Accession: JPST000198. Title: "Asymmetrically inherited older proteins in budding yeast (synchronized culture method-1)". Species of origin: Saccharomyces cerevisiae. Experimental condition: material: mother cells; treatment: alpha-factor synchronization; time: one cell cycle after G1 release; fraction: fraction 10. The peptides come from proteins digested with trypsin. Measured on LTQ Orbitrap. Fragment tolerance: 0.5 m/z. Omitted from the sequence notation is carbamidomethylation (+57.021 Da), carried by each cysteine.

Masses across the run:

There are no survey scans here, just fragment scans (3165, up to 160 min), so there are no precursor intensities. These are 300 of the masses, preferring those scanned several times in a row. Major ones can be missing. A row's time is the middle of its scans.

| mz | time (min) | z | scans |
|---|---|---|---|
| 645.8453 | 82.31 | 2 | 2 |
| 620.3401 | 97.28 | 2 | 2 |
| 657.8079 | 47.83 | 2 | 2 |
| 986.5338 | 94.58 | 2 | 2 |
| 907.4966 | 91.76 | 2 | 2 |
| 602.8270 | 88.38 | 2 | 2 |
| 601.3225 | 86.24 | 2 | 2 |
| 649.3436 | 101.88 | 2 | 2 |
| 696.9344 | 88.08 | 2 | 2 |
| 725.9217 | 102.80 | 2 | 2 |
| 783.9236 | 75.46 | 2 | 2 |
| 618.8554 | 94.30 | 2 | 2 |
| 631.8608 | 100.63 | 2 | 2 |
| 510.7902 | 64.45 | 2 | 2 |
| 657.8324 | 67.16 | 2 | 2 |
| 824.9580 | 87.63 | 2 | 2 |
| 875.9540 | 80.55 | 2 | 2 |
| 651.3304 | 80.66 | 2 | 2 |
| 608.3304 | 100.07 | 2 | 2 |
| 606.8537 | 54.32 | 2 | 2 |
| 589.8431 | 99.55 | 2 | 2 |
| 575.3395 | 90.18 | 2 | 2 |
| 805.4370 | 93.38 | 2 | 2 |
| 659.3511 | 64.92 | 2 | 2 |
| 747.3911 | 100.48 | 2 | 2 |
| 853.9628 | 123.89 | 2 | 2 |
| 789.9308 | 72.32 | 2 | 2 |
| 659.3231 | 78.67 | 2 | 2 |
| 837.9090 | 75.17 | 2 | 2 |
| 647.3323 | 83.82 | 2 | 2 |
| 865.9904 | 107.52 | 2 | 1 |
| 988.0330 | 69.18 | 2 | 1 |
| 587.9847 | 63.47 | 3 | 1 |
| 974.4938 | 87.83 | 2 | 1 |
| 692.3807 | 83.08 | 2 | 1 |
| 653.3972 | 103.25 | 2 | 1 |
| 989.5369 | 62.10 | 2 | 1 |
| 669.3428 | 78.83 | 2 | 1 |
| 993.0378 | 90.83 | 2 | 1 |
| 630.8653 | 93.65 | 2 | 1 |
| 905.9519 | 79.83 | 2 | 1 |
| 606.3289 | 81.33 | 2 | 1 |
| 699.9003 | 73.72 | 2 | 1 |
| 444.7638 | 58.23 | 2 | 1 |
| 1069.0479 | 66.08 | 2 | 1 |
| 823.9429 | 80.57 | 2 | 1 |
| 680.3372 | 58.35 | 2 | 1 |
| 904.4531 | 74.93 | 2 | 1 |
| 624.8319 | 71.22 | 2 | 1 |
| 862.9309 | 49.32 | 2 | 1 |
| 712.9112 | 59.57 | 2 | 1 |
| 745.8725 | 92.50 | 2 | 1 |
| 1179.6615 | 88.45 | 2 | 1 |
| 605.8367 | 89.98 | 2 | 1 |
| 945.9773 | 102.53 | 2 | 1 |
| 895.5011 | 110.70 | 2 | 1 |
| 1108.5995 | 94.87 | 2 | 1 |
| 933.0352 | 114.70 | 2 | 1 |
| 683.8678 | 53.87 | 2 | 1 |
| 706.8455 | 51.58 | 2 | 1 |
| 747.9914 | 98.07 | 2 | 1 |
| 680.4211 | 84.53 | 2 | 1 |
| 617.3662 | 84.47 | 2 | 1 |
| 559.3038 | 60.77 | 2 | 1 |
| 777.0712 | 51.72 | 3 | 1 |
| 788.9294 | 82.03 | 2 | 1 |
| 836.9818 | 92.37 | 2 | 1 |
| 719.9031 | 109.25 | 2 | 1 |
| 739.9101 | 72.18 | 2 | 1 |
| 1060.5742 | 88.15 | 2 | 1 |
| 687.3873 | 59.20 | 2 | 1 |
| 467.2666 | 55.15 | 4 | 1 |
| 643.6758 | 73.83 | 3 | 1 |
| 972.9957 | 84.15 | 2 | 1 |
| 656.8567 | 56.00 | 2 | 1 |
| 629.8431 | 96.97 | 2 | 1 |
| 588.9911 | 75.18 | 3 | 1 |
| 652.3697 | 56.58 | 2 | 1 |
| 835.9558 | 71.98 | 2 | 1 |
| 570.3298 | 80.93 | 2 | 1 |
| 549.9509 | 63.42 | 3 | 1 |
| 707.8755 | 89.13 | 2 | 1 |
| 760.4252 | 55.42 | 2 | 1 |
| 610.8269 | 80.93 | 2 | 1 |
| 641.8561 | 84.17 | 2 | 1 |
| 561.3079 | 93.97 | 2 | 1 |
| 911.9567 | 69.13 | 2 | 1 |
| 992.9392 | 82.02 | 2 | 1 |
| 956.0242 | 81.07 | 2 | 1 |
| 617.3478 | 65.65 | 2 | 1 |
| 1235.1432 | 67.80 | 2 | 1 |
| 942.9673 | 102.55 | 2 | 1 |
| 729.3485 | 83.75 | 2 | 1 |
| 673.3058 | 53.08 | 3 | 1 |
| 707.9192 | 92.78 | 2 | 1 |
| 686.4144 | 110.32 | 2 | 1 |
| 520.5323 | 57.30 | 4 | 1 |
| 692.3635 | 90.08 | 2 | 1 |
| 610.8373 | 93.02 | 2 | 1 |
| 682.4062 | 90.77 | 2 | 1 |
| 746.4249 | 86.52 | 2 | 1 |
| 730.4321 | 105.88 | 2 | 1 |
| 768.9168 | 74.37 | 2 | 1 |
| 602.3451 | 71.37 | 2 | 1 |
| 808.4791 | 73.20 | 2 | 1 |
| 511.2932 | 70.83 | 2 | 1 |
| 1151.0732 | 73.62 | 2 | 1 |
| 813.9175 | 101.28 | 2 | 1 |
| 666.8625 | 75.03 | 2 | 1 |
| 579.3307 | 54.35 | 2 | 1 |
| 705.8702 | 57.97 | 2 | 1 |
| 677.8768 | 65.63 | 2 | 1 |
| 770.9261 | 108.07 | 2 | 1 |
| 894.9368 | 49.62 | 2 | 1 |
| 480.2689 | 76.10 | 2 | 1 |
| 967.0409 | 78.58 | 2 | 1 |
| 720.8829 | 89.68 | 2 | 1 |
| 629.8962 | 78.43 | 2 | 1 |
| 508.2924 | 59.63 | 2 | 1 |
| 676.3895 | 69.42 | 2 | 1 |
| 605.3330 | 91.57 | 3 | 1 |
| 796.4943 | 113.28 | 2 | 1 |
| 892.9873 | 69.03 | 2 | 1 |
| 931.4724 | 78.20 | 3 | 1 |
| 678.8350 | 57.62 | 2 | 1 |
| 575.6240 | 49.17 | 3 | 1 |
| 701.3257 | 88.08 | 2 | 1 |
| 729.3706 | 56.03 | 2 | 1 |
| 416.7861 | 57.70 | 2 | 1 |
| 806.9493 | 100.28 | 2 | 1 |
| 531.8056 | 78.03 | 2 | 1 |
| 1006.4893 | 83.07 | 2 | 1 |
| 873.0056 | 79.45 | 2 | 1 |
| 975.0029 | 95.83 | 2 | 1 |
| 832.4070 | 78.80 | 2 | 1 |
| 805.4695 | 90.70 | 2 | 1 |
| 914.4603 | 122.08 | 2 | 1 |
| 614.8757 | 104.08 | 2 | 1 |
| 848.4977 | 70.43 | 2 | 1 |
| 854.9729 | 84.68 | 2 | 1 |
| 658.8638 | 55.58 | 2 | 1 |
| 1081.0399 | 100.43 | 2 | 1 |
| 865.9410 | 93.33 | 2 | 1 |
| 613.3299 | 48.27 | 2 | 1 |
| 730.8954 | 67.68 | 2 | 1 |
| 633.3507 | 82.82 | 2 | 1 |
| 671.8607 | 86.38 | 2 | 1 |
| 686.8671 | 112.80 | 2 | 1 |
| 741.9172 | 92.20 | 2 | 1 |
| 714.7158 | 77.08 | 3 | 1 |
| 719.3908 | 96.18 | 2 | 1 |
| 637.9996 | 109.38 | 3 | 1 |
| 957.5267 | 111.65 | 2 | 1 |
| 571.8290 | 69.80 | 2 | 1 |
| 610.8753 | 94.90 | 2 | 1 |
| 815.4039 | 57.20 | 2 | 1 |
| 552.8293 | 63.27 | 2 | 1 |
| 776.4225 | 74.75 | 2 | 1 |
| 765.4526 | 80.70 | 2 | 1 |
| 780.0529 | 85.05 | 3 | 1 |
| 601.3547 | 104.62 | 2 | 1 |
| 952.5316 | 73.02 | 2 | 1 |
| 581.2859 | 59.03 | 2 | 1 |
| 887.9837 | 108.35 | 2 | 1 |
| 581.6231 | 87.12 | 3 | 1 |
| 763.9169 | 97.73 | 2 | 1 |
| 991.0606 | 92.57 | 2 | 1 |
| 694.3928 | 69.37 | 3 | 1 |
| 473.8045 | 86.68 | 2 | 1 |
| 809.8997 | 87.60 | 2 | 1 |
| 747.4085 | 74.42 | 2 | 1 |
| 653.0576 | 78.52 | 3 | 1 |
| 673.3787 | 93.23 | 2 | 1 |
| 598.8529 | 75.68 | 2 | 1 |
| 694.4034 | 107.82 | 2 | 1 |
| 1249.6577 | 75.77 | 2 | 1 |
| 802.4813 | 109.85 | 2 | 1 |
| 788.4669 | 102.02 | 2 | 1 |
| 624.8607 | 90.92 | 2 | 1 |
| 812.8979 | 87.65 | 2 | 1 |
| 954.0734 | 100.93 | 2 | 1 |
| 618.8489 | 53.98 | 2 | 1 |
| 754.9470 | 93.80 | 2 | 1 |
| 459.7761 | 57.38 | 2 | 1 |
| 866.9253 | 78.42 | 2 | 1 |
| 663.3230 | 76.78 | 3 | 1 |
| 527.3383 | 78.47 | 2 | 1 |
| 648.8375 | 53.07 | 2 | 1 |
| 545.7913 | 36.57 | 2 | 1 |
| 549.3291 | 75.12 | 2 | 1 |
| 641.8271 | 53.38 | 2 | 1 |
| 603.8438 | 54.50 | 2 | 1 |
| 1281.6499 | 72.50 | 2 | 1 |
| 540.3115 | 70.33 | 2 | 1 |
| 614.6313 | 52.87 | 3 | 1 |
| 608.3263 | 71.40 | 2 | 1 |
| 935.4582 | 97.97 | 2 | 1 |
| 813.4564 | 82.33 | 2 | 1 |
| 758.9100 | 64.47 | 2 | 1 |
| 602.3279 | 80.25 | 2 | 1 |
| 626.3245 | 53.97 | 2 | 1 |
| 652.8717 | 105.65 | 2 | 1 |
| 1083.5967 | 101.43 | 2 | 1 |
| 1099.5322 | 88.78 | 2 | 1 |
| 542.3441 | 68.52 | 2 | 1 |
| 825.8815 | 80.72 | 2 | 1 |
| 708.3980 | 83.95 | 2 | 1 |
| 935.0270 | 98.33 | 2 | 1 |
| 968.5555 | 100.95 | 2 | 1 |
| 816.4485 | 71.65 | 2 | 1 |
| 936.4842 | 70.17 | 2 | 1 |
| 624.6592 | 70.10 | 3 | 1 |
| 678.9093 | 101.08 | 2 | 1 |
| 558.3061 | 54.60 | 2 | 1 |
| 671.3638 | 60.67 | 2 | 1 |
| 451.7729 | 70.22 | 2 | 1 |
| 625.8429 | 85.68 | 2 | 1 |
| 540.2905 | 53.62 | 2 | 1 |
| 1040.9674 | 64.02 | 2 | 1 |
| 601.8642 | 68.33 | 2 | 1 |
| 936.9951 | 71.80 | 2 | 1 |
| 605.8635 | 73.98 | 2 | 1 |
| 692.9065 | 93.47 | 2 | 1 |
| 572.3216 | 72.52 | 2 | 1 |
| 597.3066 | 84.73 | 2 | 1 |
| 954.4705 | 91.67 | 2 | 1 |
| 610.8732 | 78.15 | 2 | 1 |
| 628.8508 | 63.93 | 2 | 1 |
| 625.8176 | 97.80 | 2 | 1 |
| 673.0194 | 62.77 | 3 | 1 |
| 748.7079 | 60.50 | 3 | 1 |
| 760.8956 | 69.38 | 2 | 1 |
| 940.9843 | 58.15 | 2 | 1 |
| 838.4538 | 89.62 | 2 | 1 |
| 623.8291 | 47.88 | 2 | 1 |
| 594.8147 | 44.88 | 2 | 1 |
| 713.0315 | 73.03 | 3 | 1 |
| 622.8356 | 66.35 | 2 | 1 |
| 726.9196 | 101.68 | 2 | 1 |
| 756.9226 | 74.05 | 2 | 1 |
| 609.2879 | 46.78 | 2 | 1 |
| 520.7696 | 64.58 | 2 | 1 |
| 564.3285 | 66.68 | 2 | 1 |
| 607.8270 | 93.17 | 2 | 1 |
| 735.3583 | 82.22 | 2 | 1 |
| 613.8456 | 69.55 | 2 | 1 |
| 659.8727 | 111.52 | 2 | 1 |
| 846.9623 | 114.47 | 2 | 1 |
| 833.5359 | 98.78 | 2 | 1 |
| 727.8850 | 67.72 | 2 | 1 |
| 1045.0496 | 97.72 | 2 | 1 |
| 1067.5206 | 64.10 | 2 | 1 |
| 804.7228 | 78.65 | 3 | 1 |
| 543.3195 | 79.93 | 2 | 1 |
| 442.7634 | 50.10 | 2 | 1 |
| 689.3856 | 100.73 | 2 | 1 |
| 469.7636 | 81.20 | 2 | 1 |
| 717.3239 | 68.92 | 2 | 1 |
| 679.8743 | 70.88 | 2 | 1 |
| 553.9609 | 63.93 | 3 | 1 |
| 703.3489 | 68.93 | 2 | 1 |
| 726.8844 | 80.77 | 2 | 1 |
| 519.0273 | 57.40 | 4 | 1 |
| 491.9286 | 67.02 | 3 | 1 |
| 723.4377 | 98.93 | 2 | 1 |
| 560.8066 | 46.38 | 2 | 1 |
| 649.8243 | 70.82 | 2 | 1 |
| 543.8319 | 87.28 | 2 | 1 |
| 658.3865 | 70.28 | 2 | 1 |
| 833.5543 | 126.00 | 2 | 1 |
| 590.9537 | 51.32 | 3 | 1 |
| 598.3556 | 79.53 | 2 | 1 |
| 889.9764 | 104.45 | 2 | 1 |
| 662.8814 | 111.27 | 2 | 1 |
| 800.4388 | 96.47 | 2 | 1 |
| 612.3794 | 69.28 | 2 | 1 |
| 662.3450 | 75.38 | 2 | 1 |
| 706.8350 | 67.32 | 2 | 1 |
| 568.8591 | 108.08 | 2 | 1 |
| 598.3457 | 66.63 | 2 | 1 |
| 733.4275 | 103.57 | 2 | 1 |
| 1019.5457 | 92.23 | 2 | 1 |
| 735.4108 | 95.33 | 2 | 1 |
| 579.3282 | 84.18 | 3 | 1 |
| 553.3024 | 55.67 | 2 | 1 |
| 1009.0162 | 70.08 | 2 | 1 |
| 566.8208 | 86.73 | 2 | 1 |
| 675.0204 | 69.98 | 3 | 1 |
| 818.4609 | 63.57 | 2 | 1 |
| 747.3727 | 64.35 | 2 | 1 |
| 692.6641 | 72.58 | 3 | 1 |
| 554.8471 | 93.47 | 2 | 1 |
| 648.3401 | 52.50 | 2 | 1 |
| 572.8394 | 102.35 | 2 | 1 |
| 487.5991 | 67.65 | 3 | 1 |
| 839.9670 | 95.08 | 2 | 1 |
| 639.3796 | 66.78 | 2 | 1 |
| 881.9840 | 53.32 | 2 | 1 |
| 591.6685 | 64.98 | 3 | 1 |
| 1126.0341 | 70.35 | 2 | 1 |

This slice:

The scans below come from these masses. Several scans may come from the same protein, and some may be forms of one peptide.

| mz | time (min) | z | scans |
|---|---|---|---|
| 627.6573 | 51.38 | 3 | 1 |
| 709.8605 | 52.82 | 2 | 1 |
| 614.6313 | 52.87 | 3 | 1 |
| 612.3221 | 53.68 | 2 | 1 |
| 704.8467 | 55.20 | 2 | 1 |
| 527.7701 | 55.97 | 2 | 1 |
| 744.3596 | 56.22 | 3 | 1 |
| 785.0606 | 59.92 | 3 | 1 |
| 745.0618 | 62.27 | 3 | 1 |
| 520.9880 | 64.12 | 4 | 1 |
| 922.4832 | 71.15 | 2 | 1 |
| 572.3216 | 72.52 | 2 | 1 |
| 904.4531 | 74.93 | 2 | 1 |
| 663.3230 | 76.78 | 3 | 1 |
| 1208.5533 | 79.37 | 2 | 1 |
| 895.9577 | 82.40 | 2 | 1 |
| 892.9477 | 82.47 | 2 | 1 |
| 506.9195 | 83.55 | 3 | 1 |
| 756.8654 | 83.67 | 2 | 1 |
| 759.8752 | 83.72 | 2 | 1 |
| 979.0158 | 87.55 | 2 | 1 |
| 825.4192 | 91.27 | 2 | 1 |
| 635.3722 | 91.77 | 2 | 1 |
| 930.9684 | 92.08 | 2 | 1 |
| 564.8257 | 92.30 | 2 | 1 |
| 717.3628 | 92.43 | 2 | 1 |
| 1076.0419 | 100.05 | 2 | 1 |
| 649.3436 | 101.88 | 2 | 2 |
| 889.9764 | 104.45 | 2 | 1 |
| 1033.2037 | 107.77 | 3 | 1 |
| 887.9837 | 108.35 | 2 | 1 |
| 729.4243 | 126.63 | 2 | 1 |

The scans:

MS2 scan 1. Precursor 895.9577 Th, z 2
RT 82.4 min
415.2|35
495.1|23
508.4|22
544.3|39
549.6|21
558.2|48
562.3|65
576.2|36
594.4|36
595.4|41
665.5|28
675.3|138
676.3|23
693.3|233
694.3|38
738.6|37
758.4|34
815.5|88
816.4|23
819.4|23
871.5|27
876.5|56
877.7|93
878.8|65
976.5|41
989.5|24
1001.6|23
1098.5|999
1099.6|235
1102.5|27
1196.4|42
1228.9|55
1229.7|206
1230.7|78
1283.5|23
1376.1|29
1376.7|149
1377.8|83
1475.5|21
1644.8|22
Suggested sequence: TDVVFMPVSGYSGANLK[+6.0201]
How sure: 0.99
Other candidates: none close
Protein: Eukaryotic peptide chain release factor GTP-binding subunit (SUP35, P05453)
Fragment matches:
y11 1098.5
y11 M+1 1099.6
b6 693.3
y12 1229.7
y13 1376.7
b6-18 675.3
y8 815.5
y13 M+1 1377.8
y12 M+1 1230.7
b5 562.3
b9 976.5
y6 595.4
b5-18 544.3
b6 M+1 694.3
y14^2+ 738.6
b4 415.2
y7 758.4
a6 665.5
b8-18 871.5
y10 1001.6
y8 M+1 816.4
b12 1283.5
y5 508.4

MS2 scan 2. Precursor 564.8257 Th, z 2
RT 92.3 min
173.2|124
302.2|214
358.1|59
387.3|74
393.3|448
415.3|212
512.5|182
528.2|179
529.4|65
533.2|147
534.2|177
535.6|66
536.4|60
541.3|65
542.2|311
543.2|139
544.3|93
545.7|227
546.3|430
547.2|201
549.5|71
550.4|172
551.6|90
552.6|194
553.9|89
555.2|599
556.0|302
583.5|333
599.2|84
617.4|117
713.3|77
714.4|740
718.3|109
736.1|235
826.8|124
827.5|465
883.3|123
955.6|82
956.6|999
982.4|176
Suggested sequence: TAEIMALFVK[+6.0201]
How sure: 0.99
Other candidates: none close
Protein: Transcriptional regulatory protein SIN3 (SIN3, P22579)
Fragment matches:
y8 956.6
y6 714.4
y7 827.5
b5 546.3
y5 583.5
b3 302.2
b4 415.3
b5 M+1 547.2
y4 512.5
b5-18 528.2
b2 173.2
b6 617.4
b6-18 599.2
b7-17 713.3
a4 387.3
b5-18 M+1 529.4
y6^2+ 358.1

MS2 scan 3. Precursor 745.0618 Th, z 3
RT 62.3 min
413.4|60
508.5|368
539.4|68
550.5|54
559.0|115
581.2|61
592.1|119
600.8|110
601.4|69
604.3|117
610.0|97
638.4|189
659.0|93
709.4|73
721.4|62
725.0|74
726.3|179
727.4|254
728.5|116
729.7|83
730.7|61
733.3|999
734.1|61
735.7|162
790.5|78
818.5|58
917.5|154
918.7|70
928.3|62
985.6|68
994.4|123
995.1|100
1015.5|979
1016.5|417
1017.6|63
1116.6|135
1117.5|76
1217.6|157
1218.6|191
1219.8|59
Suggested sequence: YSKPDGGIVVTTPQSVATADVK
How sure: 0.90
Other candidates: none close
Protein: Cytosolic Fe-S cluster assembly factor CFD1 (CFD1, P40558)
Fragment matches:
y10 1015.5
y10^2+ 508.5
b12 1218.6
y12 1217.6
b9 917.5
y11 1116.6
b20^2+ 994.4
y6 604.3
y11^2+ 559.0
b12^2+ 610.0
y13^2+ 659.0
y8 790.5
b20-18^2+ 985.6
b12 M+1 1219.8
b8 818.5

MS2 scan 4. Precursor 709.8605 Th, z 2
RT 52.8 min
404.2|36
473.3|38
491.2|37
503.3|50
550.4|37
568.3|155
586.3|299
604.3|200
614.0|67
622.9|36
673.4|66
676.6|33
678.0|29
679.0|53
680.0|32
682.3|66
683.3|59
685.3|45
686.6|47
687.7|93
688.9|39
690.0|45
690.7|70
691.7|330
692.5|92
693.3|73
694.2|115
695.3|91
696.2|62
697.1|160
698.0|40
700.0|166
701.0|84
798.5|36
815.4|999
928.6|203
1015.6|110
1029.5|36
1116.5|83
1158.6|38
Suggested sequence: SSQTSLPSQLENK
How sure: 0.99
Other candidates: none close
Protein: Regulator of calcineurin 2 (RCN2, Q12044)
Fragment matches:
y7 815.4
b6-18 586.3
y8 928.6
b6 604.3
y9 1015.6
y10 1116.5
a7 673.4
y4 503.3
b5-18 473.3
b11 1158.6
b5 491.2
y7-17 798.5
b4 404.2
b10 1029.5
y11^2+ 622.9

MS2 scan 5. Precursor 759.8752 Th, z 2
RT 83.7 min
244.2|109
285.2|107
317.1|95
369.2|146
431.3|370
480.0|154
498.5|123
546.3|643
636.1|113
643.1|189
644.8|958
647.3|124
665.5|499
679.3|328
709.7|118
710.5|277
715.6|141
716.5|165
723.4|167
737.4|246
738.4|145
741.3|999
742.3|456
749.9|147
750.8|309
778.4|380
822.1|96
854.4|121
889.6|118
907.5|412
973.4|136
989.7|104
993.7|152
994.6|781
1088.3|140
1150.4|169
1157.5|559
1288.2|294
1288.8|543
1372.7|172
Suggested sequence: VMMYSEILDFHK[+6.0201]
How sure: 0.99
Other candidates: none close
Protein: Mitogen-activated protein kinase HOG1 (HOG1, P32485)
Fragment matches:
b6 741.3
y10^2+ 644.8
y8 994.6
y9 1157.5
y10 1288.8
y5 665.5
b6 M+1 742.3
y7 907.5
y6 778.4
precursor-18^2+ 750.8
y11^2+ 710.5
b6-18 723.4
y5-18 647.3
b7 854.4
y7-18 889.6

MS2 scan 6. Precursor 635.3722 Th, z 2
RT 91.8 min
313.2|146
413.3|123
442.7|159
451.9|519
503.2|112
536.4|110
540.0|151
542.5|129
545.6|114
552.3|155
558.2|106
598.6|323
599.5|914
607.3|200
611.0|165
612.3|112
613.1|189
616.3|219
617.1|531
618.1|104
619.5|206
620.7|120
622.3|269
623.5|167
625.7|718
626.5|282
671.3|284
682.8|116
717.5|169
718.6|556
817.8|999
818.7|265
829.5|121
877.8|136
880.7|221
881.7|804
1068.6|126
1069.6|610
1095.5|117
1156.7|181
Suggested sequence: DVVVEGLRRAR
How sure: 0.90
Other candidates: none close
Protein: Large ribosomal subunit protein uL16 (RPL10, P41805)
Fragment matches:
b6 599.5
y5 671.3
b4 413.3
b10 1095.5
y4 558.2

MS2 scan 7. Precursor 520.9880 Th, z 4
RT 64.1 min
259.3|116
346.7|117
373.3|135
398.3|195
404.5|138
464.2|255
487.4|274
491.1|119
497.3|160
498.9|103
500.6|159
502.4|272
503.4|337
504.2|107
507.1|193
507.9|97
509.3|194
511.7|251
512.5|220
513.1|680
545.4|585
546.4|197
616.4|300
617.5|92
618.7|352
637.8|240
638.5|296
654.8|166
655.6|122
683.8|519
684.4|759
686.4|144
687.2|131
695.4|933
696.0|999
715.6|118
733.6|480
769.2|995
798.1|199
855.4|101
Suggested sequence: KPTAFFDCHMMVENPEK
How sure: 0.99
Other candidates: none close
Protein: Ribulose-phosphate 3-epimerase (RPE1, P46969)
Fragment matches:
y12^2+ 769.2
y11^2+ 695.4
y12^3+ 513.1
b5 545.4
b11^2+ 683.8
b12^2+ 733.6
b10^2+ 618.7
y5 616.4
y4 487.4
y11^3+ 464.2
y10^2+ 637.8
b13^2+ 798.1
b5 M+1 546.4
b4 398.3
b7^2+ 404.5
y3 373.3
y6 715.6
b6^2+ 346.7
y2-17 259.3
y5 M+1 617.5

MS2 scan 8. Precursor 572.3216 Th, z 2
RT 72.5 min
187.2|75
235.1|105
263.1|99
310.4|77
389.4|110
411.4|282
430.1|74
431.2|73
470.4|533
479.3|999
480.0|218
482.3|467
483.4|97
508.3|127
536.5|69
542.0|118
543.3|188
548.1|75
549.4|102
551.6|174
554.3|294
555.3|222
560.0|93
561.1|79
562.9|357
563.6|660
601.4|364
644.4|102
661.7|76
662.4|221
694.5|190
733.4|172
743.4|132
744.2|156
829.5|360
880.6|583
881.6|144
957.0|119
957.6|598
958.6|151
Suggested sequence: SVQDILATYK[+6.0201]
How sure: 0.45
Other candidates: none of these, probability 0.55
Protein: Protein transport protein SEC24 (SEC24, P40482), if the peptide is right
Fragment matches:
y8^2+ 479.3
precursor-18^2+ 563.6
y8 957.6
y5 601.4
y7 829.5
b5 543.3
y8 M+1 958.6
b2 187.2
b4 430.1

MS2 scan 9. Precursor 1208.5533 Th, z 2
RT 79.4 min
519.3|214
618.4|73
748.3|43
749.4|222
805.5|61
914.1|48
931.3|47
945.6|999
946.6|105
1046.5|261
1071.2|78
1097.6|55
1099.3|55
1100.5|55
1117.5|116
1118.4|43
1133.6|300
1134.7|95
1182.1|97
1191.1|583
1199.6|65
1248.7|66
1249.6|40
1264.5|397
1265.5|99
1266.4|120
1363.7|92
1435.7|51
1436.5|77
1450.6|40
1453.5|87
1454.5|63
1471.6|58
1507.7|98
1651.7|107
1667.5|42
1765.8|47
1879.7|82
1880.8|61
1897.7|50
Suggested sequence: QFGGFNNGSGSVMSTPVMVSQER
How sure: 0.99
Other candidates: none close
Protein: SED5-binding protein 3 (SFB3, P38810)
Fragment matches:
y8 945.6
y11 1264.5
y10 1133.6
y9 1046.5
y6 749.4
y4 or b5-18 519.3
y16 1651.7
y8 M+1 946.6
y14 1507.7
y10 M+1 1134.7
y12 1363.7
y18 or b19-18 1879.7
y21^2+ 1071.2
y5 618.4
precursor-18^2+ 1199.6
b8-17 805.5
b15 1471.6
y17 1765.8
b7-17 748.3
y13 1450.6

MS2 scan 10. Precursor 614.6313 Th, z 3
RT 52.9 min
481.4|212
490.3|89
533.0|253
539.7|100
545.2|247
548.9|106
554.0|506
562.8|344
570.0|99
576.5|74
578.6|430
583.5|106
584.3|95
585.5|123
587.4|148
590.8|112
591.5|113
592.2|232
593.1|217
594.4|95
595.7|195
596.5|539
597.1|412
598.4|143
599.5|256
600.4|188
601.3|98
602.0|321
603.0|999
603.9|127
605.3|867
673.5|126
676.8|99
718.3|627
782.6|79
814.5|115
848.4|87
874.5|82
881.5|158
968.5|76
Suggested sequence: RQFIQSNSYIDDNNK
How sure: 0.99
Other candidates: none close
Protein: Probable dipeptidyl peptidase 3 (YOL057W, Q08225)
Fragment matches:
y5 605.3
y6 718.3
b9^2+ 562.8
b4 545.2
b8^2+ 481.4
y7 881.5
b5 673.5
y10^2+ 585.5
b11^2+ 676.8
y4 490.3
b14^2+ 848.4
b7 874.5
b13-18^2+ 782.6
y8 968.5
y10-18^2+ 576.5

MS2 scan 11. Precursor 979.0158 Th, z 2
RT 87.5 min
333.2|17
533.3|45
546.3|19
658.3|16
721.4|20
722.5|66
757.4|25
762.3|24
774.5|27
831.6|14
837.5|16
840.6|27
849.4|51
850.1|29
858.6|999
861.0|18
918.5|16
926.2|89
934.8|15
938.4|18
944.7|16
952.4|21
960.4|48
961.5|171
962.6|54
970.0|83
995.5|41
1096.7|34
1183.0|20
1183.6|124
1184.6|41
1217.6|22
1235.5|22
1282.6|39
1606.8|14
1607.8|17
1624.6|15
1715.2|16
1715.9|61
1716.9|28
Suggested sequence: GVLVSLNDQISSGYYITK
How sure: 0.60
Other candidates: none of these, probability 0.40
Protein: L-asparaginase 1 (ASP1, P38986), if the peptide is right
Fragment matches:
b9 926.2
precursor-18^2+ 970.0
y8 918.5
y7 831.6

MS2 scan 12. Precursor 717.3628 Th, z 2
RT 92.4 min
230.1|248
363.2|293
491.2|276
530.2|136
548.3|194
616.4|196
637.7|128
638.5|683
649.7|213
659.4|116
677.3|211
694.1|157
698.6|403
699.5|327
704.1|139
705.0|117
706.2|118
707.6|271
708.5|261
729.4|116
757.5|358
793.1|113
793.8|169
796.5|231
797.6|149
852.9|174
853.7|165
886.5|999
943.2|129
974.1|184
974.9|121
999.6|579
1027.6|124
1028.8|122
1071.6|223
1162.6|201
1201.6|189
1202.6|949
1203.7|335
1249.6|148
Suggested sequence: SPSYIELFQGMR[+6.0201]
How sure: 0.90
Other candidates: none close
Protein: Bud site selection protein 3 (BUD3, P25558)
Fragment matches:
y7 886.5
y8 999.6
y6 757.5
b6 677.3
y9 1162.6
y10-18^2+ 616.4
b5 548.3
y10 1249.6
b5-18 530.2
b6-18 659.4

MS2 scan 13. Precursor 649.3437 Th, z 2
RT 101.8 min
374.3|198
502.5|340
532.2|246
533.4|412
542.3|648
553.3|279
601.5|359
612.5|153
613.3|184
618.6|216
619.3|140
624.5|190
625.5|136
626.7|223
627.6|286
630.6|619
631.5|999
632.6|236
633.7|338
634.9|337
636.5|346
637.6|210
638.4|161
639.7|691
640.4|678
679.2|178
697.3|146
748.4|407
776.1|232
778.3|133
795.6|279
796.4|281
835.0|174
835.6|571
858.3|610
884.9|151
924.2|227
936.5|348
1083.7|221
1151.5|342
Suggested sequence: DVFTSFVQNIK
How sure: 0.99
Other candidates: none close
Protein: Serine/threonine-protein kinase STE20 (STE20, Q03497)
Fragment matches:
precursor-18^2+ 640.4
y9^2+ 542.3
y7 835.6
y6 748.4
y5 601.5
y8 936.5
b10 1151.5
y4 502.5
b7 796.4
b5-18 532.2
b8 924.2
y9 1083.7
y3 374.3
b6-18 679.2
b6 697.3
b7-18 778.3

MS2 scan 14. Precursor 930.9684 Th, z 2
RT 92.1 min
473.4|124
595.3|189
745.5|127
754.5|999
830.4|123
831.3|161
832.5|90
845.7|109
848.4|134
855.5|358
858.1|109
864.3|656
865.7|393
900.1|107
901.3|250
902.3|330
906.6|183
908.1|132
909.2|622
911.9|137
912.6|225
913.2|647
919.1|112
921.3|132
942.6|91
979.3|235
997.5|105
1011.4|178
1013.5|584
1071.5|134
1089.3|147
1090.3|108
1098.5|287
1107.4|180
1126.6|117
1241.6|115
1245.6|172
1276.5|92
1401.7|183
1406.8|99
Suggested sequence: MNTLCDIASTPLANIAR
How sure: 0.99
Other candidates: none close
Protein: Probable ATP-dependent RNA helicase DHR1 (ECM16, Q04217)
Fragment matches:
y7 754.5
y10 1013.5
y16^2+ 865.7
y8 855.5
b8-18 901.3
y13 1401.7
b10 1107.4
b7-17 831.3
b7 848.4
y4 473.4
b7-18 830.4
y11 1126.6
y12 1241.6
y9 942.6
b7-17 M+1 832.5

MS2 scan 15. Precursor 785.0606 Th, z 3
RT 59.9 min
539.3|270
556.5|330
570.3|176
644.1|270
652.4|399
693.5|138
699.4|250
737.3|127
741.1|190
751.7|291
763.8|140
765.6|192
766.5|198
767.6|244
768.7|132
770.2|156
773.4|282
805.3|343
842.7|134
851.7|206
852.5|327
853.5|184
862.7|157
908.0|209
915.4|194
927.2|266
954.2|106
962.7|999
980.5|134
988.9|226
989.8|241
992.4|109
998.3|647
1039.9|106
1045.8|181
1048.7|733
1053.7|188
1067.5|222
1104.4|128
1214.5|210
Suggested sequence: GSITAAEDKHEFSQSIIYQTK
How sure: 0.99
Other candidates: none close
Protein: Pleiotropic ABC efflux transporter of multiple drugs (PDR5, P33302)
Fragment matches:
y16^2+ 962.7
y18^2+ 1048.7
y17^2+ 998.3
y5 652.4
y13^2+ 805.3
y7 852.5
b14^2+ 751.7
b12^2+ 644.1
y4 539.3
y15^2+ 927.2
y9 1067.5
y10 1214.5
b17^2+ 908.0
b16^2+ 851.7
y6 765.6
y12^2+ 741.1
b19^2+ 1053.7
y7 M+1 853.5
b11^2+ 570.3
y14^2+ 862.7
y8 980.5
b20^2+ 1104.4
y19^3+ 737.3

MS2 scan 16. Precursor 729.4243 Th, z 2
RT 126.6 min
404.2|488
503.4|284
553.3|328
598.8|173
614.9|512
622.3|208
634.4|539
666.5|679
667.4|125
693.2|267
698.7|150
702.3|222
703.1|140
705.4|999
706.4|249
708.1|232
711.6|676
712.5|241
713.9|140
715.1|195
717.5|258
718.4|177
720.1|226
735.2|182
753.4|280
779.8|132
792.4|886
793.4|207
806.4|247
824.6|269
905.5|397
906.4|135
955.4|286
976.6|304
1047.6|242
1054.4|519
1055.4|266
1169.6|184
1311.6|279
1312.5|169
Suggested sequence: IAILAAISAMVDAAK
How sure: 0.99
Other candidates: none close
Protein: Elongation factor 3A (YEF3, P16521)
Fragment matches:
y7 705.4
y8 792.4
b7 666.5
y6 634.4
b11 1054.4
y4 404.2
y9 905.5
b6 553.3
y10 976.6
b10 955.4
y5 503.4
b8 753.4
b14 1311.6
b9 824.6
b11 M+1 1055.4
y7 M+1 706.4
y11 1047.6
y8 M+1 793.4
b12 1169.6
b14 M+1 1312.5
y9 M+1 906.4
b7 M+1 667.4

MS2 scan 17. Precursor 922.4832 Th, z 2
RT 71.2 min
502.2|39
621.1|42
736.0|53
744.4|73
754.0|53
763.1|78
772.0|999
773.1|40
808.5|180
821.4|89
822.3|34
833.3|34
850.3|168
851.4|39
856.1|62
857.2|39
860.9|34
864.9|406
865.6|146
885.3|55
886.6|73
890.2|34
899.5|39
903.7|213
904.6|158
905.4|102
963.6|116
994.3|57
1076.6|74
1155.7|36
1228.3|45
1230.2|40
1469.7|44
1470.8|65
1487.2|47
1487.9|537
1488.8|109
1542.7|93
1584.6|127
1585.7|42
Suggested sequence: DIKPSNLLLNSNCDLK
How sure: 0.50
Other candidates: DLKPSNLLINSNCDLK, probability 0.50
Protein: Mitogen-activated protein kinase KSS1 (KSS1, P14681) (or a close relative)
Fragment matches, taking the likeliest candidate:
y13 1487.9
y15^2+ 864.9
y14^2+ 808.5
y7 850.3
b14 1584.6
y8 963.6
y13 M+1 1488.8
y9 1076.6
y13^2+ 744.4
y13-17 1470.8
y15-18^2+ 856.1
b14 M+1 1585.7
y7 M+1 851.4
y7-17 833.3

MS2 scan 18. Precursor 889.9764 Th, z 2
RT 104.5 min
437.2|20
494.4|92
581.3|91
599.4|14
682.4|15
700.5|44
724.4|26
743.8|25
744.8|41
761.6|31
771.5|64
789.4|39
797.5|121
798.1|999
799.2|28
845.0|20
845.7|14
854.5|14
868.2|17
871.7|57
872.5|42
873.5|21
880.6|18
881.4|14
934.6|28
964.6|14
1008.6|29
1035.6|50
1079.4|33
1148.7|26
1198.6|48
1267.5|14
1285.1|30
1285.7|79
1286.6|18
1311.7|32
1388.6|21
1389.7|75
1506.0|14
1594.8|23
Suggested sequence: SSAYSKFPILTPPNTR
How sure: 0.25
Other candidates: SSQLTFNKEAINWLK, probability 0.10; none of these, probability 0.65
Protein: Serine/threonine-protein kinase YPK3 (YPK3, P38070), if the peptide is right
Fragment matches, taking the likeliest candidate:
y7 798.1
b13 1389.7
b7 771.5
y9 1008.6
y7 M+1 799.2

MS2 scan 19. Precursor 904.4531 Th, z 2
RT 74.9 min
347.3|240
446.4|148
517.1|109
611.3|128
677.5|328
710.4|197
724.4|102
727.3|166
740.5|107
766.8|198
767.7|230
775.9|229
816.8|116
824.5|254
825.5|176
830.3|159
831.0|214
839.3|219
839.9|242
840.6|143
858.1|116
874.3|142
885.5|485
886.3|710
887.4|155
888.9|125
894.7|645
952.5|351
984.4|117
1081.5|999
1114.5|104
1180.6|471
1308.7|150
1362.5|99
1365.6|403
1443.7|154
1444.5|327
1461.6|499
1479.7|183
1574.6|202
Suggested sequence: SAVANGQVEQFCAVLSK
How sure: 0.99
Other candidates: none close
Protein: E3 ubiquitin-protein ligase listerin (RKR1, Q04781)
Fragment matches:
y9 1081.5
b14 1461.6
y10 1180.6
y12 1365.6
y8 952.5
y6 677.5
y7 824.5
y3 347.3
y14^2+ 775.9
b9-17 839.3
b15 1574.6
b8-17 710.4
y13 1479.7
b8 727.3
b14-18 1443.7
y11 1308.7
y4 446.4
b7-17 611.3
b10 984.4
y5 517.1
y13^2+ 740.5
b11-17 1114.5
b13 1362.5

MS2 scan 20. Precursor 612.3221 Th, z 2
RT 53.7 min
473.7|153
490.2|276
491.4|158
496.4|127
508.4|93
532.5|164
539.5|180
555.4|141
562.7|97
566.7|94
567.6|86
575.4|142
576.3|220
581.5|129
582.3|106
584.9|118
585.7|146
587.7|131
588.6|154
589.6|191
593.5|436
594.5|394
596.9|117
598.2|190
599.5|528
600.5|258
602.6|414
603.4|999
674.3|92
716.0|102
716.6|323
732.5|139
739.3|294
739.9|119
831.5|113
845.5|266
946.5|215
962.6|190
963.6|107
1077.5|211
Suggested sequence: GGYTEIAELHK[+6.0201]
How sure: 0.99
Other candidates: none close
Protein: Monothiol glutaredoxin-7 (GRX7, P38068)
Fragment matches:
y6 716.6
b5-18 490.2
y7 845.5
y8 946.5
y4 532.5
y9^2+ 555.4
b5 508.4
b7-18 674.3

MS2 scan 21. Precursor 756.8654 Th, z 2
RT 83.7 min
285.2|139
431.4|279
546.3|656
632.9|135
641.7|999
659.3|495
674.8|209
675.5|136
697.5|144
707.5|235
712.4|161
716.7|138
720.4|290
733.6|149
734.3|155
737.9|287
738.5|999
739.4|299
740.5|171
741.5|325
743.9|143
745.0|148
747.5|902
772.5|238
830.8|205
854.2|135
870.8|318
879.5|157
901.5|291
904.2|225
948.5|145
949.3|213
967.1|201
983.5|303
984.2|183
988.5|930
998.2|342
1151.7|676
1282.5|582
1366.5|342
Against scan 5, the neutral mass is about 6.02 Da lighter. The peaks in common include that scan's b6 and b7. Moved by the same mass: that scan's y5 to 659.3, y6 to 772.5, y7 to 901.5, y8 to 988.5, y9 to 1151.7.
Suggested sequence: VMMYSEILDFHK
How sure: 0.99
Other candidates: none close
Protein: Mitogen-activated protein kinase HOG1 (HOG1, P32485)
Fragment matches:
y10^2+ 641.7
y8 988.5
precursor-18^2+ 747.5
y9 1151.7
y4 546.3
y10 1282.5
y5 659.3
b11 1366.5
b6 741.5
y7 901.5
y3 431.4
y6 772.5
y11^2+ 707.5
b7 854.2
y10-18^2+ 632.9

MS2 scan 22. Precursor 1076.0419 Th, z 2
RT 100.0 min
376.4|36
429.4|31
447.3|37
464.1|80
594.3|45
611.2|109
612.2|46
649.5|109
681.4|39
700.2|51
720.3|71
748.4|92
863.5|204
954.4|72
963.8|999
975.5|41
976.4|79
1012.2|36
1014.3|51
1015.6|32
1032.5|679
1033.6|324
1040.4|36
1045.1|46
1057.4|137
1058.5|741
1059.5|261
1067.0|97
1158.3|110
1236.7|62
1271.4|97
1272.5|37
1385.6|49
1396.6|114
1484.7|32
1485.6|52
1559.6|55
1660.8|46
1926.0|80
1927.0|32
Suggested sequence: QPPPATYCFLIDVSQSSIK
How sure: 0.99
Other candidates: none close
Protein: Protein transport protein SEC24 (SEC24, P40482)
Fragment matches:
y17^2+ 963.8
y8 863.5
y12 1396.6
b10-17 1158.3
y6 649.5
precursor-18^2+ 1067.0
y7 748.4
y17 1926.0
y9 976.4
y11 1236.7
y13 1559.6
b13-17 1485.6
b12-18 1385.6
y14 1660.8
y18^2+ 1012.2
b13-18 1484.7
y17 M+1 1927.0

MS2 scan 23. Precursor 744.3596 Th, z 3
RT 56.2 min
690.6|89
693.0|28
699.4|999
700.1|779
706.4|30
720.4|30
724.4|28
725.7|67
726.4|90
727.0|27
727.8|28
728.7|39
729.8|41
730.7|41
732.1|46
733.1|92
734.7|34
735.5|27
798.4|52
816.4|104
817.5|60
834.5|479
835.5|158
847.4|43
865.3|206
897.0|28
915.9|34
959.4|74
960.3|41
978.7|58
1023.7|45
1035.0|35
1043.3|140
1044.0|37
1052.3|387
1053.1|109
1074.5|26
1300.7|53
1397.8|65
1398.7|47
Suggested sequence: KGESTPPHPPENLSSSFYEK
How sure: 0.99
Other candidates: none close
Protein: Aspartokinase (HOM3, P10869)
Fragment matches:
y12^2+ 699.4
b8 834.5
y19^2+ 1052.3
y15^2+ 865.3
b8 M+1 835.5
b19^2+ or y19-18^2+ 1043.3
y14^2+ or b8-18 816.4
y12-18^2+ 690.6
y12 1397.8
b18^2+ 978.7
y11 1300.7
y12 M+1 1398.7
y18^2+ 1023.7
y7 847.4
b17^2+ 897.0
b13^2+ 693.0
y9 1074.5

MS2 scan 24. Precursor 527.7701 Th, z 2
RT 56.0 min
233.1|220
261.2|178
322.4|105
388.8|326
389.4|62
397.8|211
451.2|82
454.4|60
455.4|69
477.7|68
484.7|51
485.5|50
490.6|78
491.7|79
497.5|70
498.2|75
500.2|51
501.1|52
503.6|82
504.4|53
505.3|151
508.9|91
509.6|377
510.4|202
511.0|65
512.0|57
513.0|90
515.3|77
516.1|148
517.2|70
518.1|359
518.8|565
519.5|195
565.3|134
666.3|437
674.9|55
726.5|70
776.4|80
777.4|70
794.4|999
Suggested sequence: FIQTNEFR
How sure: 0.99
Other candidates: none close
Protein: Vacuolar-sorting protein BRO1 (BRO1, P48582)
Fragment matches:
y6 794.4
precursor-18^2+ 518.8
y5 666.3
y6-18^2+ 388.8
a2 233.1
y6^2+ 397.8
b2 261.2
y4 565.3
y2 322.4
y3 451.2
y6-18 776.4
y7^2+ 454.4

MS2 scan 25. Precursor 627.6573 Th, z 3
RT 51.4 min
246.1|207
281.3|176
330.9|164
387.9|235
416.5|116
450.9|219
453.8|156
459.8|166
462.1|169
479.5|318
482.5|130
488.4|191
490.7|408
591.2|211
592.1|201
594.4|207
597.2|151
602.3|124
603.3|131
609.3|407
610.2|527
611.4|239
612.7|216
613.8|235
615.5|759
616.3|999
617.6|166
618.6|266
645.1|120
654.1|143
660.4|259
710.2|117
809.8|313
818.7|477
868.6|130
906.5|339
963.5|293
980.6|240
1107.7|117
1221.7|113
Suggested sequence: HSHQAVNGSGPDLITDVK[+6.0201]
How sure: 0.99
Other candidates: none close
Protein: Multiple RNA-binding domain-containing protein 1 (MRD1, Q06106)
Fragment matches:
y8 906.5
b10-18^2+ 479.5
y7 809.8
y9 963.5
b6 660.4
b7^2+ 387.9
b9-18^2+ 450.9
b12^2+ 594.4
b4^2+ 246.1
b10^2+ 488.4
b5^2+ 281.3
b9^2+ 459.8
b6^2+ 330.9
y8^2+ 453.8
y9^2+ 482.5
y11 1107.7
b8^2+ 416.5
y12 1221.7

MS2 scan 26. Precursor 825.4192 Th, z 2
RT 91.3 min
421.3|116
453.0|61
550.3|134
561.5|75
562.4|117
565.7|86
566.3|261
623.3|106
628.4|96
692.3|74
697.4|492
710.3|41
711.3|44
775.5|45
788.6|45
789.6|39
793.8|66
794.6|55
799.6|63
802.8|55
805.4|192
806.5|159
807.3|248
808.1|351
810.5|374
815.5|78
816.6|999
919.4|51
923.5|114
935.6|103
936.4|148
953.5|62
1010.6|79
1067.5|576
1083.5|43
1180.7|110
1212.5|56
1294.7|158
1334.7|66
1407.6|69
Suggested sequence: QNLNLGSIIFENCK
How sure: 0.99
Other candidates: none close
Protein: Intermembrane lipid transfer protein VPS13 (VPS13, Q07878)
Fragment matches:
precursor-18^2+ 816.6
y9 1067.5
y5 697.4
y6 810.5
b5-17 566.3
y11 1294.7
y4 550.3
y3 421.3
y7 923.5
y10 1180.7
b6-17 623.3
b9-18 935.6
y8 1010.6
b9 953.5
b7-17 710.3

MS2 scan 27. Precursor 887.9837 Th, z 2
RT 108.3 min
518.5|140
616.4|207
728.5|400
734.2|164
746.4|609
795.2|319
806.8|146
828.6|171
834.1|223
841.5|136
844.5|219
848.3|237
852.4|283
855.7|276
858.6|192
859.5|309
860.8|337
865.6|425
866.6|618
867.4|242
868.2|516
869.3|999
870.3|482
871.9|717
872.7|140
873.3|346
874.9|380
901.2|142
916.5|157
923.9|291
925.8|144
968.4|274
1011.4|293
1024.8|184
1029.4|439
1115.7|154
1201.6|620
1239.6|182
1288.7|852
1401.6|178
Suggested sequence: YPLLSPSDLSQILSNK
How sure: 0.90
Other candidates: none close
Protein: Bud site selection protein 3 (BUD3, P25558)
Fragment matches:
y12 1288.7
y11 1201.6
b8 873.3
b9-18 968.4
y13 1401.6
y15^2+ 806.8

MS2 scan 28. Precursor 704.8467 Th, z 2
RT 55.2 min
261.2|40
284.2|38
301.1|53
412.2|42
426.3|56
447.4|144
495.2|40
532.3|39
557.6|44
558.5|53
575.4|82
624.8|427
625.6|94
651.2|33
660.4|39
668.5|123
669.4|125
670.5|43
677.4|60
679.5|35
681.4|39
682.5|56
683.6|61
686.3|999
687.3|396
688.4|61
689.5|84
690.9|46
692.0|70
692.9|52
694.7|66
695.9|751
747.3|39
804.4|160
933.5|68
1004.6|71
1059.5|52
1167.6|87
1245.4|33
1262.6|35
Suggested sequence: QLYAEGSQQAWK
How sure: 0.99
Other candidates: none close
Protein: tRNA (guanosine(18)-2'-O)-methyltransferase (TRM3, Q07527)
Fragment matches:
precursor-18^2+ 695.9
y7 804.4
y10 1167.6
y10-18^2+ 575.4
y9 1004.6
y8 933.5
b10-17 1059.5
y4 532.3
y5 660.4
y6 747.3

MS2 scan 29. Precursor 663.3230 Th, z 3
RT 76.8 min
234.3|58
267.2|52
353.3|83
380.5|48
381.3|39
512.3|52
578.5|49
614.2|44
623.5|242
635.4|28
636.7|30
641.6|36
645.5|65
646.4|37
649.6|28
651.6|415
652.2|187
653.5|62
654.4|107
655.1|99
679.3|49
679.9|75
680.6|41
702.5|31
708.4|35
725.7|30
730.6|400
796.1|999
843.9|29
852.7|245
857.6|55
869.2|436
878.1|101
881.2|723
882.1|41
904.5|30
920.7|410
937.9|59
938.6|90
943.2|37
Suggested sequence: LNGLMTIGSWNVSHEDSK
How sure: 0.99
Other candidates: none close
Protein: Pyridoxal phosphate homeostasis protein (YBL036C, P38197)
Fragment matches:
y14^2+ 796.1
y16^2+ 881.2
y13^2+ 730.6
y15^2+ 852.7
y11^2+ 623.5
b16^2+ 878.1
y12^2+ 679.9
y17^2+ 937.9
y2 234.3
b5-17 512.3
b3-18 267.2
y6 702.5

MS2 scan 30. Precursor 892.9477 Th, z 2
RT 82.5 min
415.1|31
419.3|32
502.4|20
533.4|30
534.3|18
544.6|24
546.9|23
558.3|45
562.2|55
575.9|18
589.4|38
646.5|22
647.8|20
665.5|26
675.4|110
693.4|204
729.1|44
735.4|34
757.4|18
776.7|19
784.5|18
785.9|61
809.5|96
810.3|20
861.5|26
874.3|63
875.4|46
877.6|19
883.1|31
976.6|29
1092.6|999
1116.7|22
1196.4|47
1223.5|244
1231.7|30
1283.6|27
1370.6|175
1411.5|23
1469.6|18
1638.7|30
Against scan 1, the neutral mass is about 6.02 Da lighter. The peaks in common include scan 1's b4, b5, b6, b9 and b12. Shifted by that mass: scan 1's y6 to 589.4, y8 to 809.5, y11 to 1092.6, y12 to 1223.5, y13 to 1370.6.
Suggested sequence: TDVVFMPVSGYSGANLK
How sure: 0.99
Other candidates: none close
Protein: Eukaryotic peptide chain release factor GTP-binding subunit (SUP35, P05453)
Fragment matches:
y11 1092.6
y12 1223.5
b6 693.4
y13 1370.6
b6-18 675.4
y8 809.5
b5 562.2
b11 1196.4
y6 589.4
b4 415.1
b16 1638.7
b9 976.6
b12 1283.6
a8 861.5
y11^2+ 546.9
b14 1411.5
y8 M+1 810.3

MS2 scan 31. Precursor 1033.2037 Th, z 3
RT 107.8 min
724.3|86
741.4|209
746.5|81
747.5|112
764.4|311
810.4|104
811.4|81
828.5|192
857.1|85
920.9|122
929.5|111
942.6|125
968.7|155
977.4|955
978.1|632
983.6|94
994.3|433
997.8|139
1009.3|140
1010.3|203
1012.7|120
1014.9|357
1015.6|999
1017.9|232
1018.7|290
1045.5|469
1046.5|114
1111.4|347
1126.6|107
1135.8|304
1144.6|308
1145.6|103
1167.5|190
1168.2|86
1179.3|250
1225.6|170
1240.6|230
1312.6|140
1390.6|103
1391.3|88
Suggested sequence: IANQSNLSPSVEPYIVQLVPAICTNAGNK
How sure: 0.90
Other candidates: none close
Protein: Elongation factor 3A (YEF3, P16521)
Fragment matches:
b18^2+ 977.4
y10 1045.5
y18^2+ 994.3
b21^2+ or b11 1111.4
y7 764.4
y11 1144.6
y21^2+ 1135.8
y22^2+ 1179.3
b12 1240.6
b7 741.4
b8 828.5
b22^2+ 1167.5
b18-18^2+ 968.7
b10 1012.7
y10 M+1 1046.5
y17^2+ 929.5
y11-18 or y21-18^2+ 1126.6
b8-18 810.4
y11 M+1 1145.6
b7-17 724.3
b16^2+ 857.1

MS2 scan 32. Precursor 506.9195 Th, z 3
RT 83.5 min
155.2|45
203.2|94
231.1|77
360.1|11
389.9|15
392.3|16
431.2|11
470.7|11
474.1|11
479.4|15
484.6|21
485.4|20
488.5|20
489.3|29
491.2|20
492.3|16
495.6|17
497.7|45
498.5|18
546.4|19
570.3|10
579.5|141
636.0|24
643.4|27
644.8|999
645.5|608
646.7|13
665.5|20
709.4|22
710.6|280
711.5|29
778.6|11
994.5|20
The same neutral mass as scan 5, at another charge and at about the same time. Shared peaks include scan 5's y5, y6, y8, y10^2+ and y11^2+.
Suggested sequence: VMMYSEILDFHK[+6.0201]
How sure: 0.99
Other candidates: none close
Protein: Mitogen-activated protein kinase HOG1 (HOG1, P32485)
Fragment matches:
y10^2+ 644.8
y11^2+ 710.6
y9^2+ 579.5
a2 203.2
b2 231.1
y8^2+ 497.7
y10-18^2+ 636.0
b8^2+ 484.6
y8 994.5
y5 665.5
y6 778.6

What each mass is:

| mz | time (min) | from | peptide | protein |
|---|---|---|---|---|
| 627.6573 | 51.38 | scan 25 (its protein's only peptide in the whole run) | HSHQAVNGSGPDLITDVK[+6.0201] | MRD1 (rests on one peptide) |
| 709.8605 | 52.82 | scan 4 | SSQTSLPSQLENK | RCN2 |
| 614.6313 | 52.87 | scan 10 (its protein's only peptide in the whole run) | RQFIQSNSYIDDNNK | YOL057W (rests on one peptide) |
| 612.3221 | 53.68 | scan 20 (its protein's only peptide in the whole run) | GGYTEIAELHK[+6.0201] | GRX7 (rests on one peptide) |
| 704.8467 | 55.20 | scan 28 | QLYAEGSQQAWK | TRM3 |
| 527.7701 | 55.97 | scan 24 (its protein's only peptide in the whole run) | FIQTNEFR | BRO1 (rests on one peptide) |
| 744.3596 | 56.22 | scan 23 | KGESTPPHPPENLSSSFYEK | HOM3 |
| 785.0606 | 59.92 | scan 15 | GSITAAEDKHEFSQSIIYQTK | PDR5 |
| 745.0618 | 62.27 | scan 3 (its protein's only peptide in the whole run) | YSKPDGGIVVTTPQSVATADVK | CFD1 (rests on one peptide) |
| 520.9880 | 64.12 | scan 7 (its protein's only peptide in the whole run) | KPTAFFDCHMMVENPEK | RPE1 (rests on one peptide) |
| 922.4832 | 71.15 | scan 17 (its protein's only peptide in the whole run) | DIKPSNLLLNSNCDLK (I or L uncertain) | KSS1 (or a close relative) (rests on one peptide) |
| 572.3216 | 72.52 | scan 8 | SVQDILATYK[+6.0201] (only a guess) | SEC24, if the peptide is right |
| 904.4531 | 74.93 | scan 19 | SAVANGQVEQFCAVLSK | RKR1 |
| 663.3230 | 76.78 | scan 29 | LNGLMTIGSWNVSHEDSK | YBL036C |
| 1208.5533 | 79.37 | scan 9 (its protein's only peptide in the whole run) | QFGGFNNGSGSVMSTPVMVSQER | SFB3 (rests on one peptide) |
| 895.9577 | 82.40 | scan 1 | TDVVFMPVSGYSGANLK[+6.0201] | SUP35 |
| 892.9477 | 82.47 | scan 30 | TDVVFMPVSGYSGANLK | SUP35 |
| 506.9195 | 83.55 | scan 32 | VMMYSEILDFHK[+6.0201] | HOG1 |
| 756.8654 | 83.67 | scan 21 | VMMYSEILDFHK | HOG1 |
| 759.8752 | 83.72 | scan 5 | VMMYSEILDFHK[+6.0201] | HOG1 |
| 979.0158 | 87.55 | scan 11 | GVLVSLNDQISSGYYITK (uncertain) | ASP1, if the peptide is right |
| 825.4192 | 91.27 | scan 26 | QNLNLGSIIFENCK | VPS13 |
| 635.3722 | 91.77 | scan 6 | DVVVEGLRRAR | RPL10 |
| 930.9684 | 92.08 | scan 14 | MNTLCDIASTPLANIAR | ECM16 |
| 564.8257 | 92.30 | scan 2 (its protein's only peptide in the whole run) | TAEIMALFVK[+6.0201] | SIN3 (rests on one peptide) |
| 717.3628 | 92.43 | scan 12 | SPSYIELFQGMR[+6.0201] | BUD3 |
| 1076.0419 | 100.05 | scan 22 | QPPPATYCFLIDVSQSSIK | SEC24 |
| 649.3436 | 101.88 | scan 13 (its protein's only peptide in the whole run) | DVFTSFVQNIK | STE20 (rests on one peptide) |
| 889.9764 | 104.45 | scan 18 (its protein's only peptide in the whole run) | SSAYSKFPILTPPNTR (only a guess) | YPK3, if the peptide is right (rests on one peptide) |
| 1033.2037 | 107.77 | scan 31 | IANQSNLSPSVEPYIVQLVPAICTNAGNK | YEF3 |
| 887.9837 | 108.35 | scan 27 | YPLLSPSDLSQILSNK | BUD3 |
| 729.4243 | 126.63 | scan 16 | IAILAAISAMVDAAK | YEF3 |

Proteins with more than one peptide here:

- Scans 12 and 27: 2 peptides of Bud site selection protein 3 (BUD3, P25558). These scans cover residues 138-153 and 1226-1237 of its 1636 residues.
- Scans 16 and 31: 2 peptides of Elongation factor 3A (YEF3, P16521). These scans cover residues 74-102 and 147-161 of its 1044 residues.